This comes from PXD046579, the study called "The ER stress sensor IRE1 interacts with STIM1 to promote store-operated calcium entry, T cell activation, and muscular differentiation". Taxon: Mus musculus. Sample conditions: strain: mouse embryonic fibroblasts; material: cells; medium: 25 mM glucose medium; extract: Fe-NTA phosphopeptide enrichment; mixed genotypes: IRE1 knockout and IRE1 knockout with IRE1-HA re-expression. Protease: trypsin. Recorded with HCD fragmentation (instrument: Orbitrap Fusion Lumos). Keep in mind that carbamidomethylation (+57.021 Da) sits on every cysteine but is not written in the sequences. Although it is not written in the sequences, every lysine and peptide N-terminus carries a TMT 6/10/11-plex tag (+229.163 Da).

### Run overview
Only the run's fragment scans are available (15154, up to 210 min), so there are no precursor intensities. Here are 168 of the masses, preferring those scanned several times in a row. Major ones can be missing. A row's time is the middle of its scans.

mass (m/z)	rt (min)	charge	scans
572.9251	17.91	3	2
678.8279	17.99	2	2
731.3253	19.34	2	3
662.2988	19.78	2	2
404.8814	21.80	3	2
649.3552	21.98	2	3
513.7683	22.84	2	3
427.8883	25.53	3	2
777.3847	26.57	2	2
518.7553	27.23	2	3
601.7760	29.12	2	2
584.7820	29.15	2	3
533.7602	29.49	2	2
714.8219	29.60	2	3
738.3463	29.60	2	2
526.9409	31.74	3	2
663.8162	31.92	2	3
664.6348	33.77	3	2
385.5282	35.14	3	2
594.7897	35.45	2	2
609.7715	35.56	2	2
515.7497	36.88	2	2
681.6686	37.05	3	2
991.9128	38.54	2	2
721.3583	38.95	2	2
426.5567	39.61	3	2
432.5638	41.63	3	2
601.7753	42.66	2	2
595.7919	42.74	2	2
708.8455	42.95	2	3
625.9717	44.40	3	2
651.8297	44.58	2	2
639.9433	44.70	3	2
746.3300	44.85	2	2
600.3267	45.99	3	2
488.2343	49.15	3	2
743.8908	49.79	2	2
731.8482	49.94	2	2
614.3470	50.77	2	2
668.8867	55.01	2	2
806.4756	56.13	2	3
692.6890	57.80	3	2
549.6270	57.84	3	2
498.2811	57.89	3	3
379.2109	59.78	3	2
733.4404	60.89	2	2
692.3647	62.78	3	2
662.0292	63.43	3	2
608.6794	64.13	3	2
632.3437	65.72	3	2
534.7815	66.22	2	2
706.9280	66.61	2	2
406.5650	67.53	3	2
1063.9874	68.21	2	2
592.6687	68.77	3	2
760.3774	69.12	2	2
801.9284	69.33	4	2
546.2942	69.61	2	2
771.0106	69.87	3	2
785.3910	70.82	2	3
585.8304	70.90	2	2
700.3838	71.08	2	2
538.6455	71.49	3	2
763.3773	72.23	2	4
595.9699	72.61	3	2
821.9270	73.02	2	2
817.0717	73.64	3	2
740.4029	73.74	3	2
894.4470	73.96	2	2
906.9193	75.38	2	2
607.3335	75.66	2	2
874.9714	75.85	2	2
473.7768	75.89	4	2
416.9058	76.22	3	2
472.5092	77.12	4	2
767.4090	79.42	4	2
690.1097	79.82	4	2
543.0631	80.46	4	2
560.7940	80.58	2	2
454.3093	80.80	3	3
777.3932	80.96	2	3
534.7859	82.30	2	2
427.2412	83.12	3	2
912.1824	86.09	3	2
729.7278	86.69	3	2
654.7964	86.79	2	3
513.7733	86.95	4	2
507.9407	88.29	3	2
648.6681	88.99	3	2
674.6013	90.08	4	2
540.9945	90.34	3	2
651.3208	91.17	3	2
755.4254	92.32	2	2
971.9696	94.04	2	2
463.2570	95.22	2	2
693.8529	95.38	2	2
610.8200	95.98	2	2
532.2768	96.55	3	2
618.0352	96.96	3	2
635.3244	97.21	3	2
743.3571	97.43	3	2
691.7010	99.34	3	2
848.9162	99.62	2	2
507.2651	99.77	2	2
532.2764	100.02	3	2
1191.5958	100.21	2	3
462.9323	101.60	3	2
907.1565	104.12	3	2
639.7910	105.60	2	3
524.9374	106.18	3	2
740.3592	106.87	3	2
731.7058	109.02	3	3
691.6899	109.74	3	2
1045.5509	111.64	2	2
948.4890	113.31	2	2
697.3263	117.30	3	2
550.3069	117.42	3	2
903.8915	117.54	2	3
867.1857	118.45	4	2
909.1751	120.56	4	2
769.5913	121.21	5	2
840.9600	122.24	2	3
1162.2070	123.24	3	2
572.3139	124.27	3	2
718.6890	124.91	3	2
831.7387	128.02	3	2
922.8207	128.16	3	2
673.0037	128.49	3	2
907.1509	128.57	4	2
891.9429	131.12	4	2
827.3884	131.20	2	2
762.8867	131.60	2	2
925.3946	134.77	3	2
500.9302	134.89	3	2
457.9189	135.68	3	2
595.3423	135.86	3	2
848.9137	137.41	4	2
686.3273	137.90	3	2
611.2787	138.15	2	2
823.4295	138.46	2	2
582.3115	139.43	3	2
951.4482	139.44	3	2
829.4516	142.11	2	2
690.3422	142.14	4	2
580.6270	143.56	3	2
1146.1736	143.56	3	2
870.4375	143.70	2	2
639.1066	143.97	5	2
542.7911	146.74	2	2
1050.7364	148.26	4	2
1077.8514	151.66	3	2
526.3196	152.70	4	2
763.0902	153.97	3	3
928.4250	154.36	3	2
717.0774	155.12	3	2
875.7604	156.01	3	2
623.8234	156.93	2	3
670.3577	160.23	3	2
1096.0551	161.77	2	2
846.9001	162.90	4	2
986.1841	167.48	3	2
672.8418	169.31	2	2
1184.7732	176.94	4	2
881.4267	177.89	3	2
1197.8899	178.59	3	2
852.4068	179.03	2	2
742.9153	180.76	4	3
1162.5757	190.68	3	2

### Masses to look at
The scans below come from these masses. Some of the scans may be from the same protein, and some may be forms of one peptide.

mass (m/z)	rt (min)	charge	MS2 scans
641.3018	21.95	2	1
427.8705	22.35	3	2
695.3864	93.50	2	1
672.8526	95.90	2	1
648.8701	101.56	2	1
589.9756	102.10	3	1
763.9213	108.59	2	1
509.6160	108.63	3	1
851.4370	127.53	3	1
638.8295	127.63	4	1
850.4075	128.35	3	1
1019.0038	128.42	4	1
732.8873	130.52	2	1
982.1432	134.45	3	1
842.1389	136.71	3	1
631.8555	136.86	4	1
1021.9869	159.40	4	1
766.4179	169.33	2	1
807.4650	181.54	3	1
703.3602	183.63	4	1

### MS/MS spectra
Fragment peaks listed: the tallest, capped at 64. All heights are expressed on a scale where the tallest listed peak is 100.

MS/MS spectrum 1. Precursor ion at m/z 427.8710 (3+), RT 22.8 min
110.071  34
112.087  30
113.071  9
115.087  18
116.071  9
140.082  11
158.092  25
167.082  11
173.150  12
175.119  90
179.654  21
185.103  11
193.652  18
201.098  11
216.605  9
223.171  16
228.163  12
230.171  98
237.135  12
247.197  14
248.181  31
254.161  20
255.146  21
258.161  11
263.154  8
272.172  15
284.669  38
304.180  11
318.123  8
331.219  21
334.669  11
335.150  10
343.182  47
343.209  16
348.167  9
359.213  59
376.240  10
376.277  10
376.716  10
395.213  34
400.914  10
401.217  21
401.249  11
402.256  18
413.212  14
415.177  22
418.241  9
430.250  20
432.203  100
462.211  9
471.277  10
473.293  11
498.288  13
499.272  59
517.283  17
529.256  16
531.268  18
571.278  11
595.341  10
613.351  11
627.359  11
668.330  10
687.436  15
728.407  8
Proposed peptide: EAS[Phospho]PRPCR
Reliability: almost certain
Fragment annotation:
| m/z | ion |
|---|---|
| 175.12 | y1 |
| 335.15 | y2 |
| 432.20 | y3 |
| 216.61 | y3++ |
| 343.18 | y5++ |
| 359.21 | b1 |
| 430.25 | b2 |
| 158.09 | y1-NH3 |
| 318.12 | y2-NH3 |
| 415.18 | y3-NH3 |
| 571.28 | y4-NH3 |
| 668.33 | y5-NH3 |
| 334.67 | y5-NH3++ |
| 413.21 | y7-H3PO4++ |
| 499.27 | b3-H3PO4 |
| 376.72 | b5-H3PO4++ |
| 331.22 | a1 |
| 402.26 | a2 |
| 395.21 | parent-H3PO4+++ |
| 254.16 | internal PR |
| 112.09 | immonium R-NH3 |
| 230.17 | whole tag |

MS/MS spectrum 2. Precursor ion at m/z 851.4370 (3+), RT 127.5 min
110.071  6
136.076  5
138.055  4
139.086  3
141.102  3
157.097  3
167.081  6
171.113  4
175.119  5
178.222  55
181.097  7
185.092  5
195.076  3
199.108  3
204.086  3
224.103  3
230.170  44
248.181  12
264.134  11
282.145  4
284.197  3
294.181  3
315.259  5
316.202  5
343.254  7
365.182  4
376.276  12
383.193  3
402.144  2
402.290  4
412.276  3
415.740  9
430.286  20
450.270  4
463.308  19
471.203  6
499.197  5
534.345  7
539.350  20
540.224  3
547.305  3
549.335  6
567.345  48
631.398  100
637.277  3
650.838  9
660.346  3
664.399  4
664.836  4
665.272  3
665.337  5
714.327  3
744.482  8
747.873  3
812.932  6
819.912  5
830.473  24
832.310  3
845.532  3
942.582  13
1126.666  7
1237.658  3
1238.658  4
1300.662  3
Proposed peptide: LSHPPS[Phospho]PPSGCPSPTIPASK
Reliability: almost certain
Fragment annotation:
| m/z | ion |
|---|---|
| 376.28 | y1 |
| 463.31 | y2 |
| 534.35 | y3 |
| 631.40 | y4 |
| 316.20 | y4++ |
| 744.48 | y5 |
| 845.53 | y6 |
| 942.58 | y7 |
| 1126.67 | y9 |
| 812.93 | y14++ |
| 343.25 | b1 |
| 430.29 | b2 |
| 567.35 | b3 |
| 664.40 | b4 |
| 412.28 | b2-H2O |
| 549.34 | b3-H2O |
| 830.47 | b6-H3PO4 |
| 415.74 | b6-H3PO4++ |
| 664.84 | b11-H3PO4++ |
| 315.26 | a1 |
| 402.29 | a2 |
| 539.35 | a3 |
| 157.10 | internal PS-CO |
| 167.08 | internal PS-H2O |
| 171.11 | internal PT-CO |
| 181.10 | internal PT-H2O |
| 185.09 | internal PS |
| 199.11 | internal PT |
| 264.13 | internal PPS-H2O |
| 282.15 | internal PPS |
| 383.19 | internal PSPT |
| 402.14 | internal PSGC |
| 499.20 | internal PPSGC |
| 110.07 | immonium H |
| 230.17 | whole tag |
| 665.34 | b11-H3PO4++ isotope |

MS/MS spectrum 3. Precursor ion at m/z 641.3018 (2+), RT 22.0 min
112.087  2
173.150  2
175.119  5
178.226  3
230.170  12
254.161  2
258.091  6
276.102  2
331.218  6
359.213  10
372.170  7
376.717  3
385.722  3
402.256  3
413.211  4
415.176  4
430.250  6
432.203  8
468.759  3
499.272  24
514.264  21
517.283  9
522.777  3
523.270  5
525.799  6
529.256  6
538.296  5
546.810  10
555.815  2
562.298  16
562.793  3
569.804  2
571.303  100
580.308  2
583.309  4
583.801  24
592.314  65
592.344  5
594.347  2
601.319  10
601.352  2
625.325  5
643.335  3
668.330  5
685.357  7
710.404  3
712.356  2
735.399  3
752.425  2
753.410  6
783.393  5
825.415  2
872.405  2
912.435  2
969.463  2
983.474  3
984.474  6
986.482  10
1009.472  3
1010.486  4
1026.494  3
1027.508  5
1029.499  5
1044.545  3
The same neutral mass as scan 1, in a different charge state. Recurring here: scan 1's b1, b2, y1 and y3.
Proposed peptide: EAS[Phospho]PRPCR
Reliability: almost certain
Fragment annotation:
| m/z | ion |
|---|---|
| 175.12 | y1 |
| 432.20 | y3 |
| 685.36 | y5 |
| 359.21 | b1 |
| 430.25 | b2 |
| 415.18 | y3-NH3 |
| 668.33 | y5-NH3 |
| 825.42 | y7-H3PO4 |
| 413.21 | y7-H3PO4++ |
| 499.27 | b3-H3PO4 |
| 752.43 | b5-H3PO4 |
| 376.72 | b5-H3PO4++ |
| 331.22 | a1 |
| 402.26 | a2 |
| 592.31 | parent-H3PO4++ |
| 112.09 | immonium R-NH3 |
| 230.17 | whole tag |

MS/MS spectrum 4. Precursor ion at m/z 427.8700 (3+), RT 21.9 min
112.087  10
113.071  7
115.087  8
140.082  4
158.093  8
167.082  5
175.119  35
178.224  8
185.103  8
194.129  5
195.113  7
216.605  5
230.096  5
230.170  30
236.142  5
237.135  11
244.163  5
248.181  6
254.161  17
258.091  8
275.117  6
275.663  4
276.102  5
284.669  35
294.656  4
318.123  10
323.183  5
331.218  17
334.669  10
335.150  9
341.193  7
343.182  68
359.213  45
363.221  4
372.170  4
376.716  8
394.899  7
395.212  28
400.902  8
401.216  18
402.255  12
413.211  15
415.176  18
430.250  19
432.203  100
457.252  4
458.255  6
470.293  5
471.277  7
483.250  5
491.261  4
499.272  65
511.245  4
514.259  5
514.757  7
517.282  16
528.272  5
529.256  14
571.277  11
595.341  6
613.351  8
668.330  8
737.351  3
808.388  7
The same neutral mass as scan 3, in a different charge state and at about the same time. Recurring here: that scan's b1, b2, y1 and y3.
Proposed peptide: EAS[Phospho]PRPCR
Reliability: almost certain
Fragment annotation:
| m/z | ion |
|---|---|
| 175.12 | y1 |
| 335.15 | y2 |
| 432.20 | y3 |
| 216.61 | y3++ |
| 294.66 | y4++ |
| 343.18 | y5++ |
| 359.21 | b1 |
| 430.25 | b2 |
| 158.09 | y1-NH3 |
| 318.12 | y2-NH3 |
| 415.18 | y3-NH3 |
| 571.28 | y4-NH3 |
| 668.33 | y5-NH3 |
| 334.67 | y5-NH3++ |
| 413.21 | y7-H3PO4++ |
| 499.27 | b3-H3PO4 |
| 376.72 | b5-H3PO4++ |
| 331.22 | a1 |
| 402.26 | a2 |
| 395.21 | parent-H3PO4+++ |
| 230.10 | internal PC-CO |
| 254.16 | internal PR |
| 258.09 | internal PC |
| 511.25 | internal PRPC |
| 112.09 | immonium R-NH3 |
| 230.17 | whole tag |

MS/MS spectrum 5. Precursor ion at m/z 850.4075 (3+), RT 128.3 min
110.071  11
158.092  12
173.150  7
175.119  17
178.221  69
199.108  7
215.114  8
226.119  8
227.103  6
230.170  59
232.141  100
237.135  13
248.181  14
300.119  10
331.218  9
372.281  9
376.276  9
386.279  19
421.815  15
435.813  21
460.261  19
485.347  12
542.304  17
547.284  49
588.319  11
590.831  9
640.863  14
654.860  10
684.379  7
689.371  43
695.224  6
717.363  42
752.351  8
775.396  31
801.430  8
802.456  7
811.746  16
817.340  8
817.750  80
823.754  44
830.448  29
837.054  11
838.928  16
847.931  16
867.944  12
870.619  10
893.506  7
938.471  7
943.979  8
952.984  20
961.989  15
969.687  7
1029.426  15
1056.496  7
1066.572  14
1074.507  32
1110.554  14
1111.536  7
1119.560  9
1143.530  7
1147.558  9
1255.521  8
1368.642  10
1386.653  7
Proposed peptide: TEQELPRPQS[Phospho]PSDLDSLDGR
Reliability: almost certain
Fragment annotation:
| m/z | ion |
|---|---|
| 175.12 | y1 |
| 232.14 | y2 |
| 547.28 | y5 |
| 775.40 | y7 |
| 1074.51 | y10 |
| 331.22 | b1 |
| 460.26 | b2 |
| 588.32 | b3 |
| 717.36 | b4 |
| 830.45 | b5 |
| 542.30 | b7++ |
| 590.83 | b8++ |
| 654.86 | b9++ |
| 158.09 | y1-NH3 |
| 215.11 | y2-NH3 |
| 1056.50 | y10-H2O |
| 1143.53 | y11-H3PO4 |
| 1368.64 | y13-H3PO4 |
| 867.94 | y16-H3PO4++ |
| 1066.57 | b7-NH3 |
| 689.37 | b10-H3PO4++ |
| 838.93 | b13-H3PO4++ |
| 952.98 | b15-H3PO4++ |
| 1110.55 | b18-H3PO4++ |
| 802.46 | a5 |
| 817.75 | parent-H3PO4+++ |
| 226.12 | internal PQ |
| 300.12 | internal PSD |
| 230.17 | whole tag |

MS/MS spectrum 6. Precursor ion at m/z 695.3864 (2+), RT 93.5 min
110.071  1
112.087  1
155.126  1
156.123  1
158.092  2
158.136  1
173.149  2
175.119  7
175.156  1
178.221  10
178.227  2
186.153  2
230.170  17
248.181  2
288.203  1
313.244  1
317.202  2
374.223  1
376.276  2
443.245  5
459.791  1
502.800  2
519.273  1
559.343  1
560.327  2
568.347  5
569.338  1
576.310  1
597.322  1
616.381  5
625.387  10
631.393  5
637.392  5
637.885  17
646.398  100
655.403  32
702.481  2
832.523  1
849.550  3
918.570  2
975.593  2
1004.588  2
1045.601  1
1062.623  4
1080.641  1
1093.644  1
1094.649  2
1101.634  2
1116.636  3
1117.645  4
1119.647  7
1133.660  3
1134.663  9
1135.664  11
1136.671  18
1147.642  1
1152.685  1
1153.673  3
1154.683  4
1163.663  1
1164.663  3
Proposed peptide: SGS[Phospho]FGKLR
Reliability: almost certain
Fragment annotation:
| m/z | ion |
|---|---|
| 175.12 | y1 |
| 288.20 | y2 |
| 702.48 | y4 |
| 849.55 | y5 |
| 317.20 | b1 |
| 374.22 | b2 |
| 158.09 | y1-NH3 |
| 832.52 | y5-NH3 |
| 918.57 | y6-H3PO4 |
| 459.79 | y6-H3PO4++ |
| 975.59 | y7-H3PO4 |
| 443.25 | b3-H3PO4 |
| 1004.59 | b6-H3PO4 |
| 502.80 | b6-H3PO4++ |
| 559.34 | b7-H3PO4++ |
| 646.40 | parent-H3PO4++ |
| 112.09 | immonium R-NH3 |
| 230.17 | whole tag |

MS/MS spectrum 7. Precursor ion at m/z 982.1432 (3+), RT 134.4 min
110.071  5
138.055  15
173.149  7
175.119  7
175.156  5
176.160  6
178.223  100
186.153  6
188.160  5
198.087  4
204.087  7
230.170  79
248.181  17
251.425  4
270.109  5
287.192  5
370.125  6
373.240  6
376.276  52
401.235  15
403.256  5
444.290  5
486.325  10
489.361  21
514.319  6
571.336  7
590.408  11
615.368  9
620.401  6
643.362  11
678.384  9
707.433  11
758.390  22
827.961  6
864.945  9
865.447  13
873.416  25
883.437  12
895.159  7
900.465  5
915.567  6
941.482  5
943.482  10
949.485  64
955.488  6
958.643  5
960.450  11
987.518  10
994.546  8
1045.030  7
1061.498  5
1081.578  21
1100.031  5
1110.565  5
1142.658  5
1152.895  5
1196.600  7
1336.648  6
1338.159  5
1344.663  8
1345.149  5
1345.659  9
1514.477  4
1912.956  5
Proposed peptide: GNLEDDSYS[Phospho]TKDSGETSMLK
Reliability: highly likely
Other contenders: GNLEDDSYST[Phospho]KDSGETSMLK - less likely; GNLEDDS[Phospho]YSTKDSGETSMLK - less likely
Fragment annotation for the leading candidate:
| m/z | ion |
|---|---|
| 376.28 | y1 |
| 489.36 | y2 |
| 620.40 | y3 |
| 707.43 | y4 |
| 994.55 | y7 |
| 1081.58 | y8 |
| 1196.60 | y9 |
| 827.96 | y11++ |
| 287.19 | b1 |
| 401.24 | b2 |
| 514.32 | b3 |
| 643.36 | b4 |
| 758.39 | b5 |
| 873.42 | b6 |
| 960.45 | b7 |
| 987.52 | y14-H3PO4++ |
| 1045.03 | y15-H3PO4++ |
| 883.44 | b12-H3PO4++ |
| 373.24 | a2 |
| 486.33 | a3 |
| 615.37 | a4 |
| 949.49 | parent-H3PO4+++ |
| 230.17 | whole tag |

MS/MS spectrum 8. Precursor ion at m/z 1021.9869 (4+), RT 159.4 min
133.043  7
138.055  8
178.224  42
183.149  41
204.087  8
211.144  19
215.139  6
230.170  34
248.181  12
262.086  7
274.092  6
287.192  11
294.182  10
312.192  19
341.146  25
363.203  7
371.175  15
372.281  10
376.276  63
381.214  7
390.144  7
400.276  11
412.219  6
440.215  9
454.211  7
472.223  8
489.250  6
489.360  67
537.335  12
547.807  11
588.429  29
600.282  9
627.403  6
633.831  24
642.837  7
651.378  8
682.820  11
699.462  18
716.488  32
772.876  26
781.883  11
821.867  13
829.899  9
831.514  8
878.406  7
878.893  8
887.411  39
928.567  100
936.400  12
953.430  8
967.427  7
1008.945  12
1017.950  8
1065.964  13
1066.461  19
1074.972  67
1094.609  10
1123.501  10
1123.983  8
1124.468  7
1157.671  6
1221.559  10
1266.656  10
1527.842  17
Proposed peptide: GIHNFRAS[Phospho]GDYDNDCTNPITPLCTQPDQVIK
Reliability: almost certain
Fragment annotation:
| m/z | ion |
|---|---|
| 376.28 | y1 |
| 489.36 | y2 |
| 588.43 | y3 |
| 716.49 | y4 |
| 831.51 | y5 |
| 928.57 | y6 |
| 1157.67 | y8 |
| 1527.84 | y11 |
| 287.19 | b1 |
| 400.28 | b2 |
| 537.34 | b3 |
| 651.38 | b4 |
| 682.82 | b10++ |
| 821.87 | b12++ |
| 878.89 | b13++ |
| 936.40 | b14++ |
| 699.46 | y4-NH3 |
| 1094.61 | b8-H3PO4 |
| 547.81 | b8-H3PO4++ |
| 1266.66 | b10-H3PO4 |
| 633.83 | b10-H3PO4++ |
| 772.88 | b12-H3PO4++ |
| 829.90 | b13-H3PO4++ |
| 887.41 | b14-H3PO4++ |
| 967.43 | b15-H3PO4++ |
| 1017.95 | b16-H3PO4++ |
| 1074.97 | b17-H3PO4++ |
| 1123.50 | b18-H3PO4++ |
| 372.28 | a2 |
| 183.15 | internal PI-CO |
| 211.14 | internal PI |
| 215.14 | internal IT |
| 262.09 | internal CT |
| 294.18 | internal PIT-H2O |
| 312.19 | internal PIT |
| 341.15 | internal QPD |
| 371.18 | internal PLC |
| 390.14 | internal CTQ |
| 440.22 | internal PDQV |
| 472.22 | internal TPLC |
| 600.28 | internal PLCTQ |
| 133.04 | immonium C(cam) |
| 230.17 | whole tag |

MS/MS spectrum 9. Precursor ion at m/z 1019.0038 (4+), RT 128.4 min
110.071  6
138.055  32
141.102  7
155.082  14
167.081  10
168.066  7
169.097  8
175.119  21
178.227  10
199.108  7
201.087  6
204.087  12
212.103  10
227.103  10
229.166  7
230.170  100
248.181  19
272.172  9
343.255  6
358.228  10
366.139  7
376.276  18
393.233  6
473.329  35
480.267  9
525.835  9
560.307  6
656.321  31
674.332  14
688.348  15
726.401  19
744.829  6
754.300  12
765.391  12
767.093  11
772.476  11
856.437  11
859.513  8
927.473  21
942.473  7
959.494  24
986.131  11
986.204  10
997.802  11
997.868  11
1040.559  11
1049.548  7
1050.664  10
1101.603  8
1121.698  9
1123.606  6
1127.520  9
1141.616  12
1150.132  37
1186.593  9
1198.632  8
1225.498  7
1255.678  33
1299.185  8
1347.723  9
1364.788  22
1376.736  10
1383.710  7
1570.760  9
Proposed peptide: QNS[Phospho]DPTSEGPGPSPNPPSWVRPDNEAPPKVPQR
Reliability: about even
Other contenders: QNSDPTS[Phospho]EGPGPSPNPPSWVRPDNEAPPKVPQR - less likely; QNSDPT[Phospho]SEGPGPSPNPPSWVRPDNEAPPKVPQR - less likely
Fragment annotation for the leading candidate:
| m/z | ion |
|---|---|
| 175.12 | y1 |
| 1050.66 | y7 |
| 525.84 | y7++ |
| 1121.70 | y8 |
| 1364.79 | y10 |
| 1101.60 | y17++ |
| 1150.13 | y18++ |
| 767.09 | y18+++ |
| 1255.68 | y20++ |
| 1299.19 | y21++ |
| 1347.72 | y22++ |
| 358.23 | b1 |
| 754.30 | b4 |
| 1225.50 | b9 |
| 1141.62 | y18-NH3++ |
| 1198.63 | y19-NH3++ |
| 656.32 | b4-H3PO4 |
| 1127.52 | b9-H3PO4 |
| 212.10 | internal GPG |
| 230.17 | whole tag |

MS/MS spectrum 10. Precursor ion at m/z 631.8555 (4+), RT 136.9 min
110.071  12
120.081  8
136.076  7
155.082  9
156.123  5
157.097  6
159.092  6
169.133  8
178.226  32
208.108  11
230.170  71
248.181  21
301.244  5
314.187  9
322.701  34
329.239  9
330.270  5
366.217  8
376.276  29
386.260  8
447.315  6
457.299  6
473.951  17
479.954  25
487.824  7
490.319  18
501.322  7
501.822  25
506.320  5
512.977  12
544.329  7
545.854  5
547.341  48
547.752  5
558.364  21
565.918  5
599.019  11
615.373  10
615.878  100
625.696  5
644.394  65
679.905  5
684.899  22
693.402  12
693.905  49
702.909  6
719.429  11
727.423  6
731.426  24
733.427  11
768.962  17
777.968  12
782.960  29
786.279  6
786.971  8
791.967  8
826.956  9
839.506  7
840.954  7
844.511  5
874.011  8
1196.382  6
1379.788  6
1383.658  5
Proposed peptide: VGASTKLDSS[Phospho]PVLSPGNK
Reliability: highly likely
Other contenders: VGASTKLDS[Phospho]SPVLSPGNK - less likely
Fragment annotation for the leading candidate:
| m/z | ion |
|---|---|
| 376.28 | y1 |
| 490.32 | y2 |
| 547.34 | y3 |
| 644.39 | y4 |
| 322.70 | y4++ |
| 731.43 | y5 |
| 366.22 | y5++ |
| 844.51 | y6 |
| 329.24 | b1 |
| 386.26 | b2 |
| 457.30 | b3 |
| 544.33 | b4 |
| 501.82 | b6++ |
| 558.36 | b7++ |
| 615.88 | b8++ |
| 840.95 | b12++ |
| 314.19 | y4-NH3++ |
| 693.91 | b10-H3PO4++ |
| 791.97 | b12-H3PO4++ |
| 301.24 | a1 |
| 155.08 | internal PG |
| 230.17 | whole tag |

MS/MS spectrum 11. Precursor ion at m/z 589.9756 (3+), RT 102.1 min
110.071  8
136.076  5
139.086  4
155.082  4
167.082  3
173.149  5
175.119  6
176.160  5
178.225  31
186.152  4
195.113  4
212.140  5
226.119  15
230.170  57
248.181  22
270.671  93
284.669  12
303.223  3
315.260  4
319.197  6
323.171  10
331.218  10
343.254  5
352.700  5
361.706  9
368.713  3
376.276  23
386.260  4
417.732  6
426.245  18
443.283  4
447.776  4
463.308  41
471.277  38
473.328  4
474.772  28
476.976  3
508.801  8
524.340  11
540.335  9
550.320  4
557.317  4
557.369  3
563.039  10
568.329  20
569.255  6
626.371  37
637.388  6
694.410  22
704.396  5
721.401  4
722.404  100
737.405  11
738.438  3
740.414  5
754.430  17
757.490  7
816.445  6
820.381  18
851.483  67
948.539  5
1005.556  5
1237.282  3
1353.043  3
Proposed peptide: TAS[Phospho]PPGPPQYSK
Reliability: almost certain
Fragment annotation:
| m/z | ion |
|---|---|
| 376.28 | y1 |
| 463.31 | y2 |
| 626.37 | y3 |
| 754.43 | y4 |
| 851.48 | y5 |
| 426.25 | y5++ |
| 948.54 | y6 |
| 474.77 | y6++ |
| 1005.56 | y7 |
| 331.22 | b1 |
| 569.26 | b3 |
| 820.38 | b6 |
| 737.41 | y4-NH3 |
| 368.71 | y4-H2O++ |
| 417.73 | y5-NH3++ |
| 471.28 | b3-H3PO4 |
| 568.33 | b4-H3PO4 |
| 722.40 | b6-H3PO4 |
| 303.22 | a1 |
| 557.32 | parent-H3PO4+++ |
| 155.08 | internal PG |
| 195.11 | internal PP |
| 226.12 | internal PQ |
| 323.17 | internal PPQ |
| 136.08 | immonium Y |
| 230.17 | whole tag |

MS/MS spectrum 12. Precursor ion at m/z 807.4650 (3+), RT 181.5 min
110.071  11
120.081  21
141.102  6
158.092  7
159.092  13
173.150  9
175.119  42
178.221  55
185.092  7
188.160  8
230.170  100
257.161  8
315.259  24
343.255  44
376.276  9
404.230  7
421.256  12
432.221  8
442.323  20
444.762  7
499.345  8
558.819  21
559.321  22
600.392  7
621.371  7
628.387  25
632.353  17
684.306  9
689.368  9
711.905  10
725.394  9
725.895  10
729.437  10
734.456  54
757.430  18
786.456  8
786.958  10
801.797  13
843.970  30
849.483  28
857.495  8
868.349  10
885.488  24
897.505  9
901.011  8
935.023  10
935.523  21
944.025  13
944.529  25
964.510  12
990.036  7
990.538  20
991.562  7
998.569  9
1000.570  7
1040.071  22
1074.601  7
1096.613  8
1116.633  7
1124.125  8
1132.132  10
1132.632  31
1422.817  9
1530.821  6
Proposed peptide: LVGEEQLTKDDISIFVR
Reliability: almost certain
Fragment annotation:
| m/z | ion |
|---|---|
| 175.12 | y1 |
| 421.26 | y3 |
| 621.37 | y5 |
| 734.46 | y6 |
| 849.48 | y7 |
| 964.51 | y8 |
| 1422.82 | y10 |
| 711.91 | y10++ |
| 990.04 | y15++ |
| 343.26 | b1 |
| 442.32 | b2 |
| 499.35 | b3 |
| 628.39 | b4 |
| 757.43 | b5 |
| 885.49 | b6 |
| 998.57 | b7 |
| 786.46 | b10++ |
| 843.97 | b11++ |
| 944.03 | b13++ |
| 1000.57 | b14++ |
| 158.09 | y1-NH3 |
| 257.16 | y2-NH3 |
| 404.23 | y3-NH3 |
| 935.02 | b13-H2O++ |
| 935.52 | b13-NH3++ |
| 991.56 | b14-H2O++ |
| 315.26 | a1 |
| 600.39 | a4 |
| 729.44 | a5 |
| 857.50 | a6 |
| 801.80 | parent-NH3+++ |
| 689.37 | internal TKDD |
| 120.08 | immonium F |
| 230.17 | whole tag |
| 786.96 | b10++ isotope |
| 944.53 | b13++ isotope |

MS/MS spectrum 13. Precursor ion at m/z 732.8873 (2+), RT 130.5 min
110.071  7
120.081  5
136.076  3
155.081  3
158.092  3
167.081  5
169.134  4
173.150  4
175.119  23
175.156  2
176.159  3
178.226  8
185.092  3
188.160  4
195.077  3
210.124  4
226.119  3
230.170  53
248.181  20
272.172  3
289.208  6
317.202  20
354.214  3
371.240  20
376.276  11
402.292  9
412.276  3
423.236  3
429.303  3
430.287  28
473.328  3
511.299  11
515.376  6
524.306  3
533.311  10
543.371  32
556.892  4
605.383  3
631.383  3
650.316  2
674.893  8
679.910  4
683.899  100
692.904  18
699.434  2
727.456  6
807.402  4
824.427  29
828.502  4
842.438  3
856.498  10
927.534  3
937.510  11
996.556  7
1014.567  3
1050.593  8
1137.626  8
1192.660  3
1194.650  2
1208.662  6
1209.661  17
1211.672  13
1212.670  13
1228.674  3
Proposed peptide: SILPSEAS[Phospho]PVR
Reliability: almost certain
Fragment annotation:
| m/z | ion |
|---|---|
| 175.12 | y1 |
| 371.24 | y3 |
| 317.20 | b1 |
| 430.29 | b2 |
| 543.37 | b3 |
| 727.46 | b5 |
| 856.50 | b6 |
| 927.53 | b7 |
| 158.09 | y1-NH3 |
| 354.21 | y3-NH3 |
| 511.30 | y5-H3PO4 |
| 824.43 | y8-H3PO4 |
| 937.51 | y9-H3PO4 |
| 1050.59 | y10-H3PO4 |
| 412.28 | b2-H2O |
| 996.56 | b8-H3PO4 |
| 289.21 | a1 |
| 402.29 | a2 |
| 515.38 | a3 |
| 828.50 | a6 |
| 683.90 | parent-H3PO4++ |
| 167.08 | internal PS-H2O |
| 185.09 | internal PS |
| 230.17 | whole tag |

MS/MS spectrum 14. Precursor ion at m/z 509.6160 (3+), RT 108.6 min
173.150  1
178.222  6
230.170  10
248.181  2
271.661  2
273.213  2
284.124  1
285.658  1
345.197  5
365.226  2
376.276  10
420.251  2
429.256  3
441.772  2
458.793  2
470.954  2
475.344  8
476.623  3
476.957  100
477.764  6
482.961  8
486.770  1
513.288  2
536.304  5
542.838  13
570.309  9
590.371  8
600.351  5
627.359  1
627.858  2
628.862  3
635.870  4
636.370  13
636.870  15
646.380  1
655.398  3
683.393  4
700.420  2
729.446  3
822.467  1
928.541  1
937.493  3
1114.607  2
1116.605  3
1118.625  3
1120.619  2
Proposed peptide: DVS[Phospho]GLRDVK
Reliability: almost certain
Fragment annotation:
| m/z | ion |
|---|---|
| 376.28 | y1 |
| 475.34 | y2 |
| 590.37 | y3 |
| 458.79 | y6++ |
| 345.20 | b1 |
| 729.45 | y4-NH3 |
| 365.23 | y4-NH3++ |
| 542.84 | y8-H3PO4++ |
| 513.29 | b3-H3PO4 |
| 570.31 | b4-H3PO4 |
| 683.39 | b5-H3PO4 |
| 420.25 | b6-H3PO4++ |
| 477.76 | b7-H3PO4++ |
| 476.96 | parent-H3PO4+++ |
| 230.17 | whole tag |

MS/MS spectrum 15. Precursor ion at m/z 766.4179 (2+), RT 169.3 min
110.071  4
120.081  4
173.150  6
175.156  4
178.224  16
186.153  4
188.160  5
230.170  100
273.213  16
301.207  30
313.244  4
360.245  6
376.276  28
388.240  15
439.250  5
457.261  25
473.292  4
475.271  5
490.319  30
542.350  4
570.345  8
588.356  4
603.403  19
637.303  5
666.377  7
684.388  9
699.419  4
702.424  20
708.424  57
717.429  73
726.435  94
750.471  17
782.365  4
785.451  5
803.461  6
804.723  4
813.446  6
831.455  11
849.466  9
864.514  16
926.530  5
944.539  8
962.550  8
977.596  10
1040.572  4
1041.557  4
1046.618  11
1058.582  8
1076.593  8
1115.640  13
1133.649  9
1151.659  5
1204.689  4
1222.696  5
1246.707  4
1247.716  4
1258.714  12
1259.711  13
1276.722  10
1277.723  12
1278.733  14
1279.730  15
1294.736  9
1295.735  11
Proposed peptide: ASS[Phospho]LNFLNK
Reliability: almost certain
Fragment annotation:
| m/z | ion |
|---|---|
| 376.28 | y1 |
| 490.32 | y2 |
| 603.40 | y3 |
| 750.47 | y4 |
| 864.51 | y5 |
| 977.60 | y6 |
| 301.21 | b1 |
| 388.24 | b2 |
| 782.37 | b5 |
| 473.29 | y2-NH3 |
| 1046.62 | y7-H3PO4 |
| 1133.65 | y8-H3PO4 |
| 457.26 | b3-H3PO4 |
| 570.35 | b4-H3PO4 |
| 684.39 | b5-H3PO4 |
| 831.46 | b6-H3PO4 |
| 944.54 | b7-H3PO4 |
| 1058.58 | b8-H3PO4 |
| 273.21 | a1 |
| 360.25 | a2 |
| 717.43 | parent-H3PO4++ |
| 120.08 | immonium F |
| 230.17 | whole tag |

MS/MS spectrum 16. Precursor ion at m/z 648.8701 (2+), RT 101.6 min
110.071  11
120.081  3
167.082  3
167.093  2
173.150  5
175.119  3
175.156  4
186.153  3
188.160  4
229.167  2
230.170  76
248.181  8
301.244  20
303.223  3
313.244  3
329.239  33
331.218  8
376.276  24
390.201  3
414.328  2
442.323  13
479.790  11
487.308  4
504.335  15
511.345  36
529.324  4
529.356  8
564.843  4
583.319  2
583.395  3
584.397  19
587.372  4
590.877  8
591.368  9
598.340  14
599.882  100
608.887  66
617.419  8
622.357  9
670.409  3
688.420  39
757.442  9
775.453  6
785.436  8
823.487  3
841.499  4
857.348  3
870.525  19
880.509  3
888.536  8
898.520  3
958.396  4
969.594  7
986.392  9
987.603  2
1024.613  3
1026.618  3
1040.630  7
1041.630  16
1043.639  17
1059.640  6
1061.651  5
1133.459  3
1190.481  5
Proposed peptide: VIS[Phospho]PSQK
Reliability: highly likely
Other contenders: VLS[Phospho]PSQK - less likely
Fragment annotation for the leading candidate:
| m/z | ion |
|---|---|
| 376.28 | y1 |
| 504.34 | y2 |
| 591.37 | y3 |
| 688.42 | y4 |
| 329.24 | b1 |
| 442.32 | b2 |
| 487.31 | y2-NH3 |
| 670.41 | y4-H2O |
| 757.44 | y5-H3PO4 |
| 870.53 | y6-H3PO4 |
| 511.35 | b3-H3PO4 |
| 823.49 | b6-H3PO4 |
| 301.24 | a1 |
| 414.33 | a2 |
| 599.88 | parent-H3PO4++ |
| 230.17 | whole tag |

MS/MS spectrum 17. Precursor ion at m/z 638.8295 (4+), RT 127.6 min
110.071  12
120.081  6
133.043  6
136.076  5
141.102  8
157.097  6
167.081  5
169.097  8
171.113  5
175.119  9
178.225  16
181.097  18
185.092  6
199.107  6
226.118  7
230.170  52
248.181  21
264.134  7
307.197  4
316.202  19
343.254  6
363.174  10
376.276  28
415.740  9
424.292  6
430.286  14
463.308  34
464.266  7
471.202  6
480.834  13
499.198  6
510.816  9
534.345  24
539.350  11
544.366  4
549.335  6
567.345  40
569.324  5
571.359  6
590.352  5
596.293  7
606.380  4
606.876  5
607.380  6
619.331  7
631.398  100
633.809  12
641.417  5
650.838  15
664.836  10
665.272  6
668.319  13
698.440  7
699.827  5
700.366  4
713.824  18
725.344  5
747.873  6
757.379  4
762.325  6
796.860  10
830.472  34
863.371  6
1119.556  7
The same neutral mass as scan 2, at another charge and at about the same time. Shared peaks include that scan's b1, b2, b3, y1, y2, y3, y4 and y4++.
Proposed peptide: LSHPPS[Phospho]PPSGCPSPTIPASK
Reliability: almost certain
Fragment annotation:
| m/z | ion |
|---|---|
| 376.28 | y1 |
| 463.31 | y2 |
| 534.35 | y3 |
| 631.40 | y4 |
| 316.20 | y4++ |
| 343.25 | b1 |
| 430.29 | b2 |
| 567.35 | b3 |
| 633.81 | b10++ |
| 713.82 | b11++ |
| 307.20 | y4-H2O++ |
| 549.34 | b3-H2O |
| 830.47 | b6-H3PO4 |
| 415.74 | b6-H3PO4++ |
| 464.27 | b7-H3PO4++ |
| 596.29 | b9-H2O++ |
| 664.84 | b11-H3PO4++ |
| 796.86 | b13-H2O++ |
| 539.35 | a3 |
| 141.10 | internal PA-CO |
| 157.10 | internal PS-CO |
| 167.08 | internal PS-H2O |
| 169.10 | internal PA |
| 171.11 | internal PT-CO |
| 181.10 | internal PT-H2O |
| 185.09 | internal PS |
| 199.11 | internal PT |
| 499.20 | internal PPSGC |
| 110.07 | immonium H |
| 133.04 | immonium C(cam) |
| 230.17 | whole tag |

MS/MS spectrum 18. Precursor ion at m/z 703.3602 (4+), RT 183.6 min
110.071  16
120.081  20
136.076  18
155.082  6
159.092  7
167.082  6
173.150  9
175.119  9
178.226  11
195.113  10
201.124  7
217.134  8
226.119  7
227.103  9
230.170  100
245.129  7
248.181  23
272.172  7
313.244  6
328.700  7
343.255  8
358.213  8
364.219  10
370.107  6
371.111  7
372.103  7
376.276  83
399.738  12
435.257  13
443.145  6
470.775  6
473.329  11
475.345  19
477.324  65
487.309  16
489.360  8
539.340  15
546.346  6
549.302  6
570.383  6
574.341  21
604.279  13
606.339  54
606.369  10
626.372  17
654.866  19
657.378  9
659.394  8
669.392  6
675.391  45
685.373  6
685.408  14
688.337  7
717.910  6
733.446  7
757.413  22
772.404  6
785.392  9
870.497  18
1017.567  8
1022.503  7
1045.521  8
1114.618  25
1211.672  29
Proposed peptide: AAAAAAAAAAAAASVGGTIPGPGPGGGQS[Phospho]PR
Reliability: about even
Other contenders: AAAAAAAAAAAAAS[Phospho]VGGTIPGPGPGGGQSPR - less likely; AAAAAAAAAAAAASVGGT[Phospho]IPGPGPGGGQSPR - less likely; LAEDEEAEQAGEGPALPAGSSLRQR - less likely
Fragment annotation for the leading candidate:
| m/z | ion |
|---|---|
| 175.12 | y1 |
| 272.17 | y2 |
| 1045.52 | y12-H3PO4 |
| 230.17 | whole tag |

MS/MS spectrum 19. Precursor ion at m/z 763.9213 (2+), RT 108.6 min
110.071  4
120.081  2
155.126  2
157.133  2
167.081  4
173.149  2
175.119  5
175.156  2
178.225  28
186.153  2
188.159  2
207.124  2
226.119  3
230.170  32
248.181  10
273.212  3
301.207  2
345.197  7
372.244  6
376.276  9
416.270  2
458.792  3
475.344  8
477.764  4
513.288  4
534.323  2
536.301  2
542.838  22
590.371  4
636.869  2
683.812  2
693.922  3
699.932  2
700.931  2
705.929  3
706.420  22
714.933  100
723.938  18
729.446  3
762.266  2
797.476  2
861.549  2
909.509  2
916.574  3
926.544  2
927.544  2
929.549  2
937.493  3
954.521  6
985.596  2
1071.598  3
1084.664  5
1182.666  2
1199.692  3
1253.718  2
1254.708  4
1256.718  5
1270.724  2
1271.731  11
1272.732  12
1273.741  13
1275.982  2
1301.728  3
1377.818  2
The same neutral mass as scan 14, at another charge and at about the same time. Shared peaks include scan 14's b1, y1, y2, y3 and y6++.
Proposed peptide: DVS[Phospho]GLRDVK
Reliability: almost certain
Fragment annotation:
| m/z | ion |
|---|---|
| 376.28 | y1 |
| 475.34 | y2 |
| 590.37 | y3 |
| 916.57 | y6 |
| 458.79 | y6++ |
| 345.20 | b1 |
| 729.45 | y4-NH3 |
| 985.60 | y7-H3PO4 |
| 1084.66 | y8-H3PO4 |
| 542.84 | y8-H3PO4++ |
| 513.29 | b3-H3PO4 |
| 954.52 | b7-H3PO4 |
| 477.76 | b7-H3PO4++ |
| 416.27 | a2 |
| 714.93 | parent-H3PO4++ |
| 230.17 | whole tag |

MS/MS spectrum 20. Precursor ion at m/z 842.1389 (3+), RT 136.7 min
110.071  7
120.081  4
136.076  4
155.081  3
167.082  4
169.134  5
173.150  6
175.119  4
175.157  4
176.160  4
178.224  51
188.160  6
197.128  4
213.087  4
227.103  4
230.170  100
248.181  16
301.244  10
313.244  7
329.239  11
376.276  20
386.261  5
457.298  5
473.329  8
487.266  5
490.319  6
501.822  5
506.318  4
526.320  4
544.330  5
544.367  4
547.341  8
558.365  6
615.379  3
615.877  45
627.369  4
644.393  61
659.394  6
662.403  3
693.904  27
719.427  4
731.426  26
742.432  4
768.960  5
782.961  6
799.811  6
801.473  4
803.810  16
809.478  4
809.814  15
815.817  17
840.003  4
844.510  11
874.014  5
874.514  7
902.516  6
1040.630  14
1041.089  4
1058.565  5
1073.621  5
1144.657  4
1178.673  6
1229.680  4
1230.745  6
The same neutral mass as scan 10, in a different charge state and at about the same time. Recurring here: scan 10's b7++, b8++, y1, y2, y3, y4, y5 and y6.
Proposed peptide: VGASTKLDSS[Phospho]PVLSPGNK
Reliability: highly likely
Fragment annotation:
| m/z | ion |
|---|---|
| 376.28 | y1 |
| 490.32 | y2 |
| 547.34 | y3 |
| 644.39 | y4 |
| 731.43 | y5 |
| 844.51 | y6 |
| 1040.63 | y8 |
| 329.24 | b1 |
| 386.26 | b2 |
| 457.30 | b3 |
| 544.33 | b4 |
| 501.82 | b6++ |
| 558.37 | b7++ |
| 1230.75 | b8 |
| 615.88 | b8++ |
| 659.39 | b9++ |
| 526.32 | b4-H2O |
| 627.37 | b5-H2O |
| 693.90 | b10-H3PO4++ |
| 742.43 | b11-H3PO4++ |
| 301.24 | a1 |
| 809.48 | parent-H3PO4+++ |
| 155.08 | internal PG |
| 169.13 | internal PV-CO |
| 197.13 | internal PV |
| 230.17 | whole tag |

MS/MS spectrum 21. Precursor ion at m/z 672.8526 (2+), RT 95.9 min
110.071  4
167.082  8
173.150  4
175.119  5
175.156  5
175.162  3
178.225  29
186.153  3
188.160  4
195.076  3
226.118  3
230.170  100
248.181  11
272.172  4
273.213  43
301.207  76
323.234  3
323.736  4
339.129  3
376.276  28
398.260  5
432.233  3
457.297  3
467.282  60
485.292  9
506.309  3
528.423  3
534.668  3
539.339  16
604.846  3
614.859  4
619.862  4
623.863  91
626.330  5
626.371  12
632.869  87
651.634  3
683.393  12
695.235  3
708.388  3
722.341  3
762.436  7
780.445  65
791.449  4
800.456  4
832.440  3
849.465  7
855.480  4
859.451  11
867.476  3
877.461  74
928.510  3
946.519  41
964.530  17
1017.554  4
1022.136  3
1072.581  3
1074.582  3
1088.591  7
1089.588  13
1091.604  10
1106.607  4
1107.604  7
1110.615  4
Proposed peptide: APS[Phospho]PGSYK
Reliability: almost certain
Fragment annotation:
| m/z | ion |
|---|---|
| 376.28 | y1 |
| 539.34 | y2 |
| 626.37 | y3 |
| 683.39 | y4 |
| 780.45 | y5 |
| 301.21 | b1 |
| 398.26 | b2 |
| 762.44 | y5-H2O |
| 849.47 | y6-H3PO4 |
| 946.52 | y7-H3PO4 |
| 467.28 | b3-H3PO4 |
| 708.39 | b6-H3PO4 |
| 273.21 | a1 |
| 623.86 | parent-H3PO4++ |
| 230.17 | whole tag |

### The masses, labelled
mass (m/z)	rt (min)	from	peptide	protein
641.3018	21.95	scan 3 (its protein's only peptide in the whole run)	EAS[Phospho]PRPCR	Custos (rests on one peptide)
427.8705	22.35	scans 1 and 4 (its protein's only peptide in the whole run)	EAS[Phospho]PRPCR	Custos (rests on one peptide)
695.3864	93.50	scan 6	SGS[Phospho]FGKLR	Klc2
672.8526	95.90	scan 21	APS[Phospho]PGSYK	Atn1
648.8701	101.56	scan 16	VIS[Phospho]PSQK	Asxl2 (or a close relative)
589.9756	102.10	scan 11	TAS[Phospho]PPGPPQYSK	Atn1
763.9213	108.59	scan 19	DVS[Phospho]GLRDVK	Gtpbp4
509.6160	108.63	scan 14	DVS[Phospho]GLRDVK	Gtpbp4
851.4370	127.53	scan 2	LSHPPS[Phospho]PPSGCPSPTIPASK	Asxl2
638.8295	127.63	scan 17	LSHPPS[Phospho]PPSGCPSPTIPASK	Asxl2
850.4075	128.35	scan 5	TEQELPRPQS[Phospho]PSDLDSLDGR	Atn1
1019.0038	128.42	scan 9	QNS[Phospho]DPTSEGPGPSPNPPSWVRPDNEAPPKVPQR (site uncertain)	Mink1
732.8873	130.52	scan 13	SILPSEAS[Phospho]PVR	Asxl2
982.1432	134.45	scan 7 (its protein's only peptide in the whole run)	GNLEDDSYS[Phospho]TKDSGETSMLK (site uncertain)	Steap1 (rests on one peptide)
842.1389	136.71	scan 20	VGASTKLDSS[Phospho]PVLSPGNK	Mink1
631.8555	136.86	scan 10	VGASTKLDSS[Phospho]PVLSPGNK (site uncertain)	Mink1
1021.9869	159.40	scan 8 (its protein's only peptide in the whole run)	GIHNFRAS[Phospho]GDYDNDCTNPITPLCTQPDQVIK	Wdr48 (rests on one peptide)
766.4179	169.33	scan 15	ASS[Phospho]LNFLNK	Klc2
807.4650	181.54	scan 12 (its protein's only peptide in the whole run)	LVGEEQLTKDDISIFVR	Atxn10 (rests on one peptide)
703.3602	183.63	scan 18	AAAAAAAAAAAAASVGGTIPGPGPGGGQS[Phospho]PR (only a guess)	Asxl2, if the peptide is right

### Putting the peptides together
- Scans 2, 13, 16 and 17: 3 peptides of Putative Polycomb group protein ASXL2 (Asxl2, Q8BZ32). These scans cover residues 138-164 and 366-376 of its 1370 residues. 1 of the peptides could also come from a close relative. Scan 18 may belong here too.
- Scans 5, 11 and 21: 3 peptides of Atrophin-1 (Atn1, O35126). These scans cover residues 92-111, 615-626 and 628-635 of its 1175 residues.
- Scans 6 and 15: 2 peptides of Kinesin light chain 2 (Klc2, O88448). These scans cover residues 537-544 and 573-581 of its 599 residues.
- Scans 9, 10 and 20: 2 peptides of Misshapen-like kinase 1 (Mink1, Q9JM52). These scans cover residues 642-674 and 737-754 of its 1308 residues.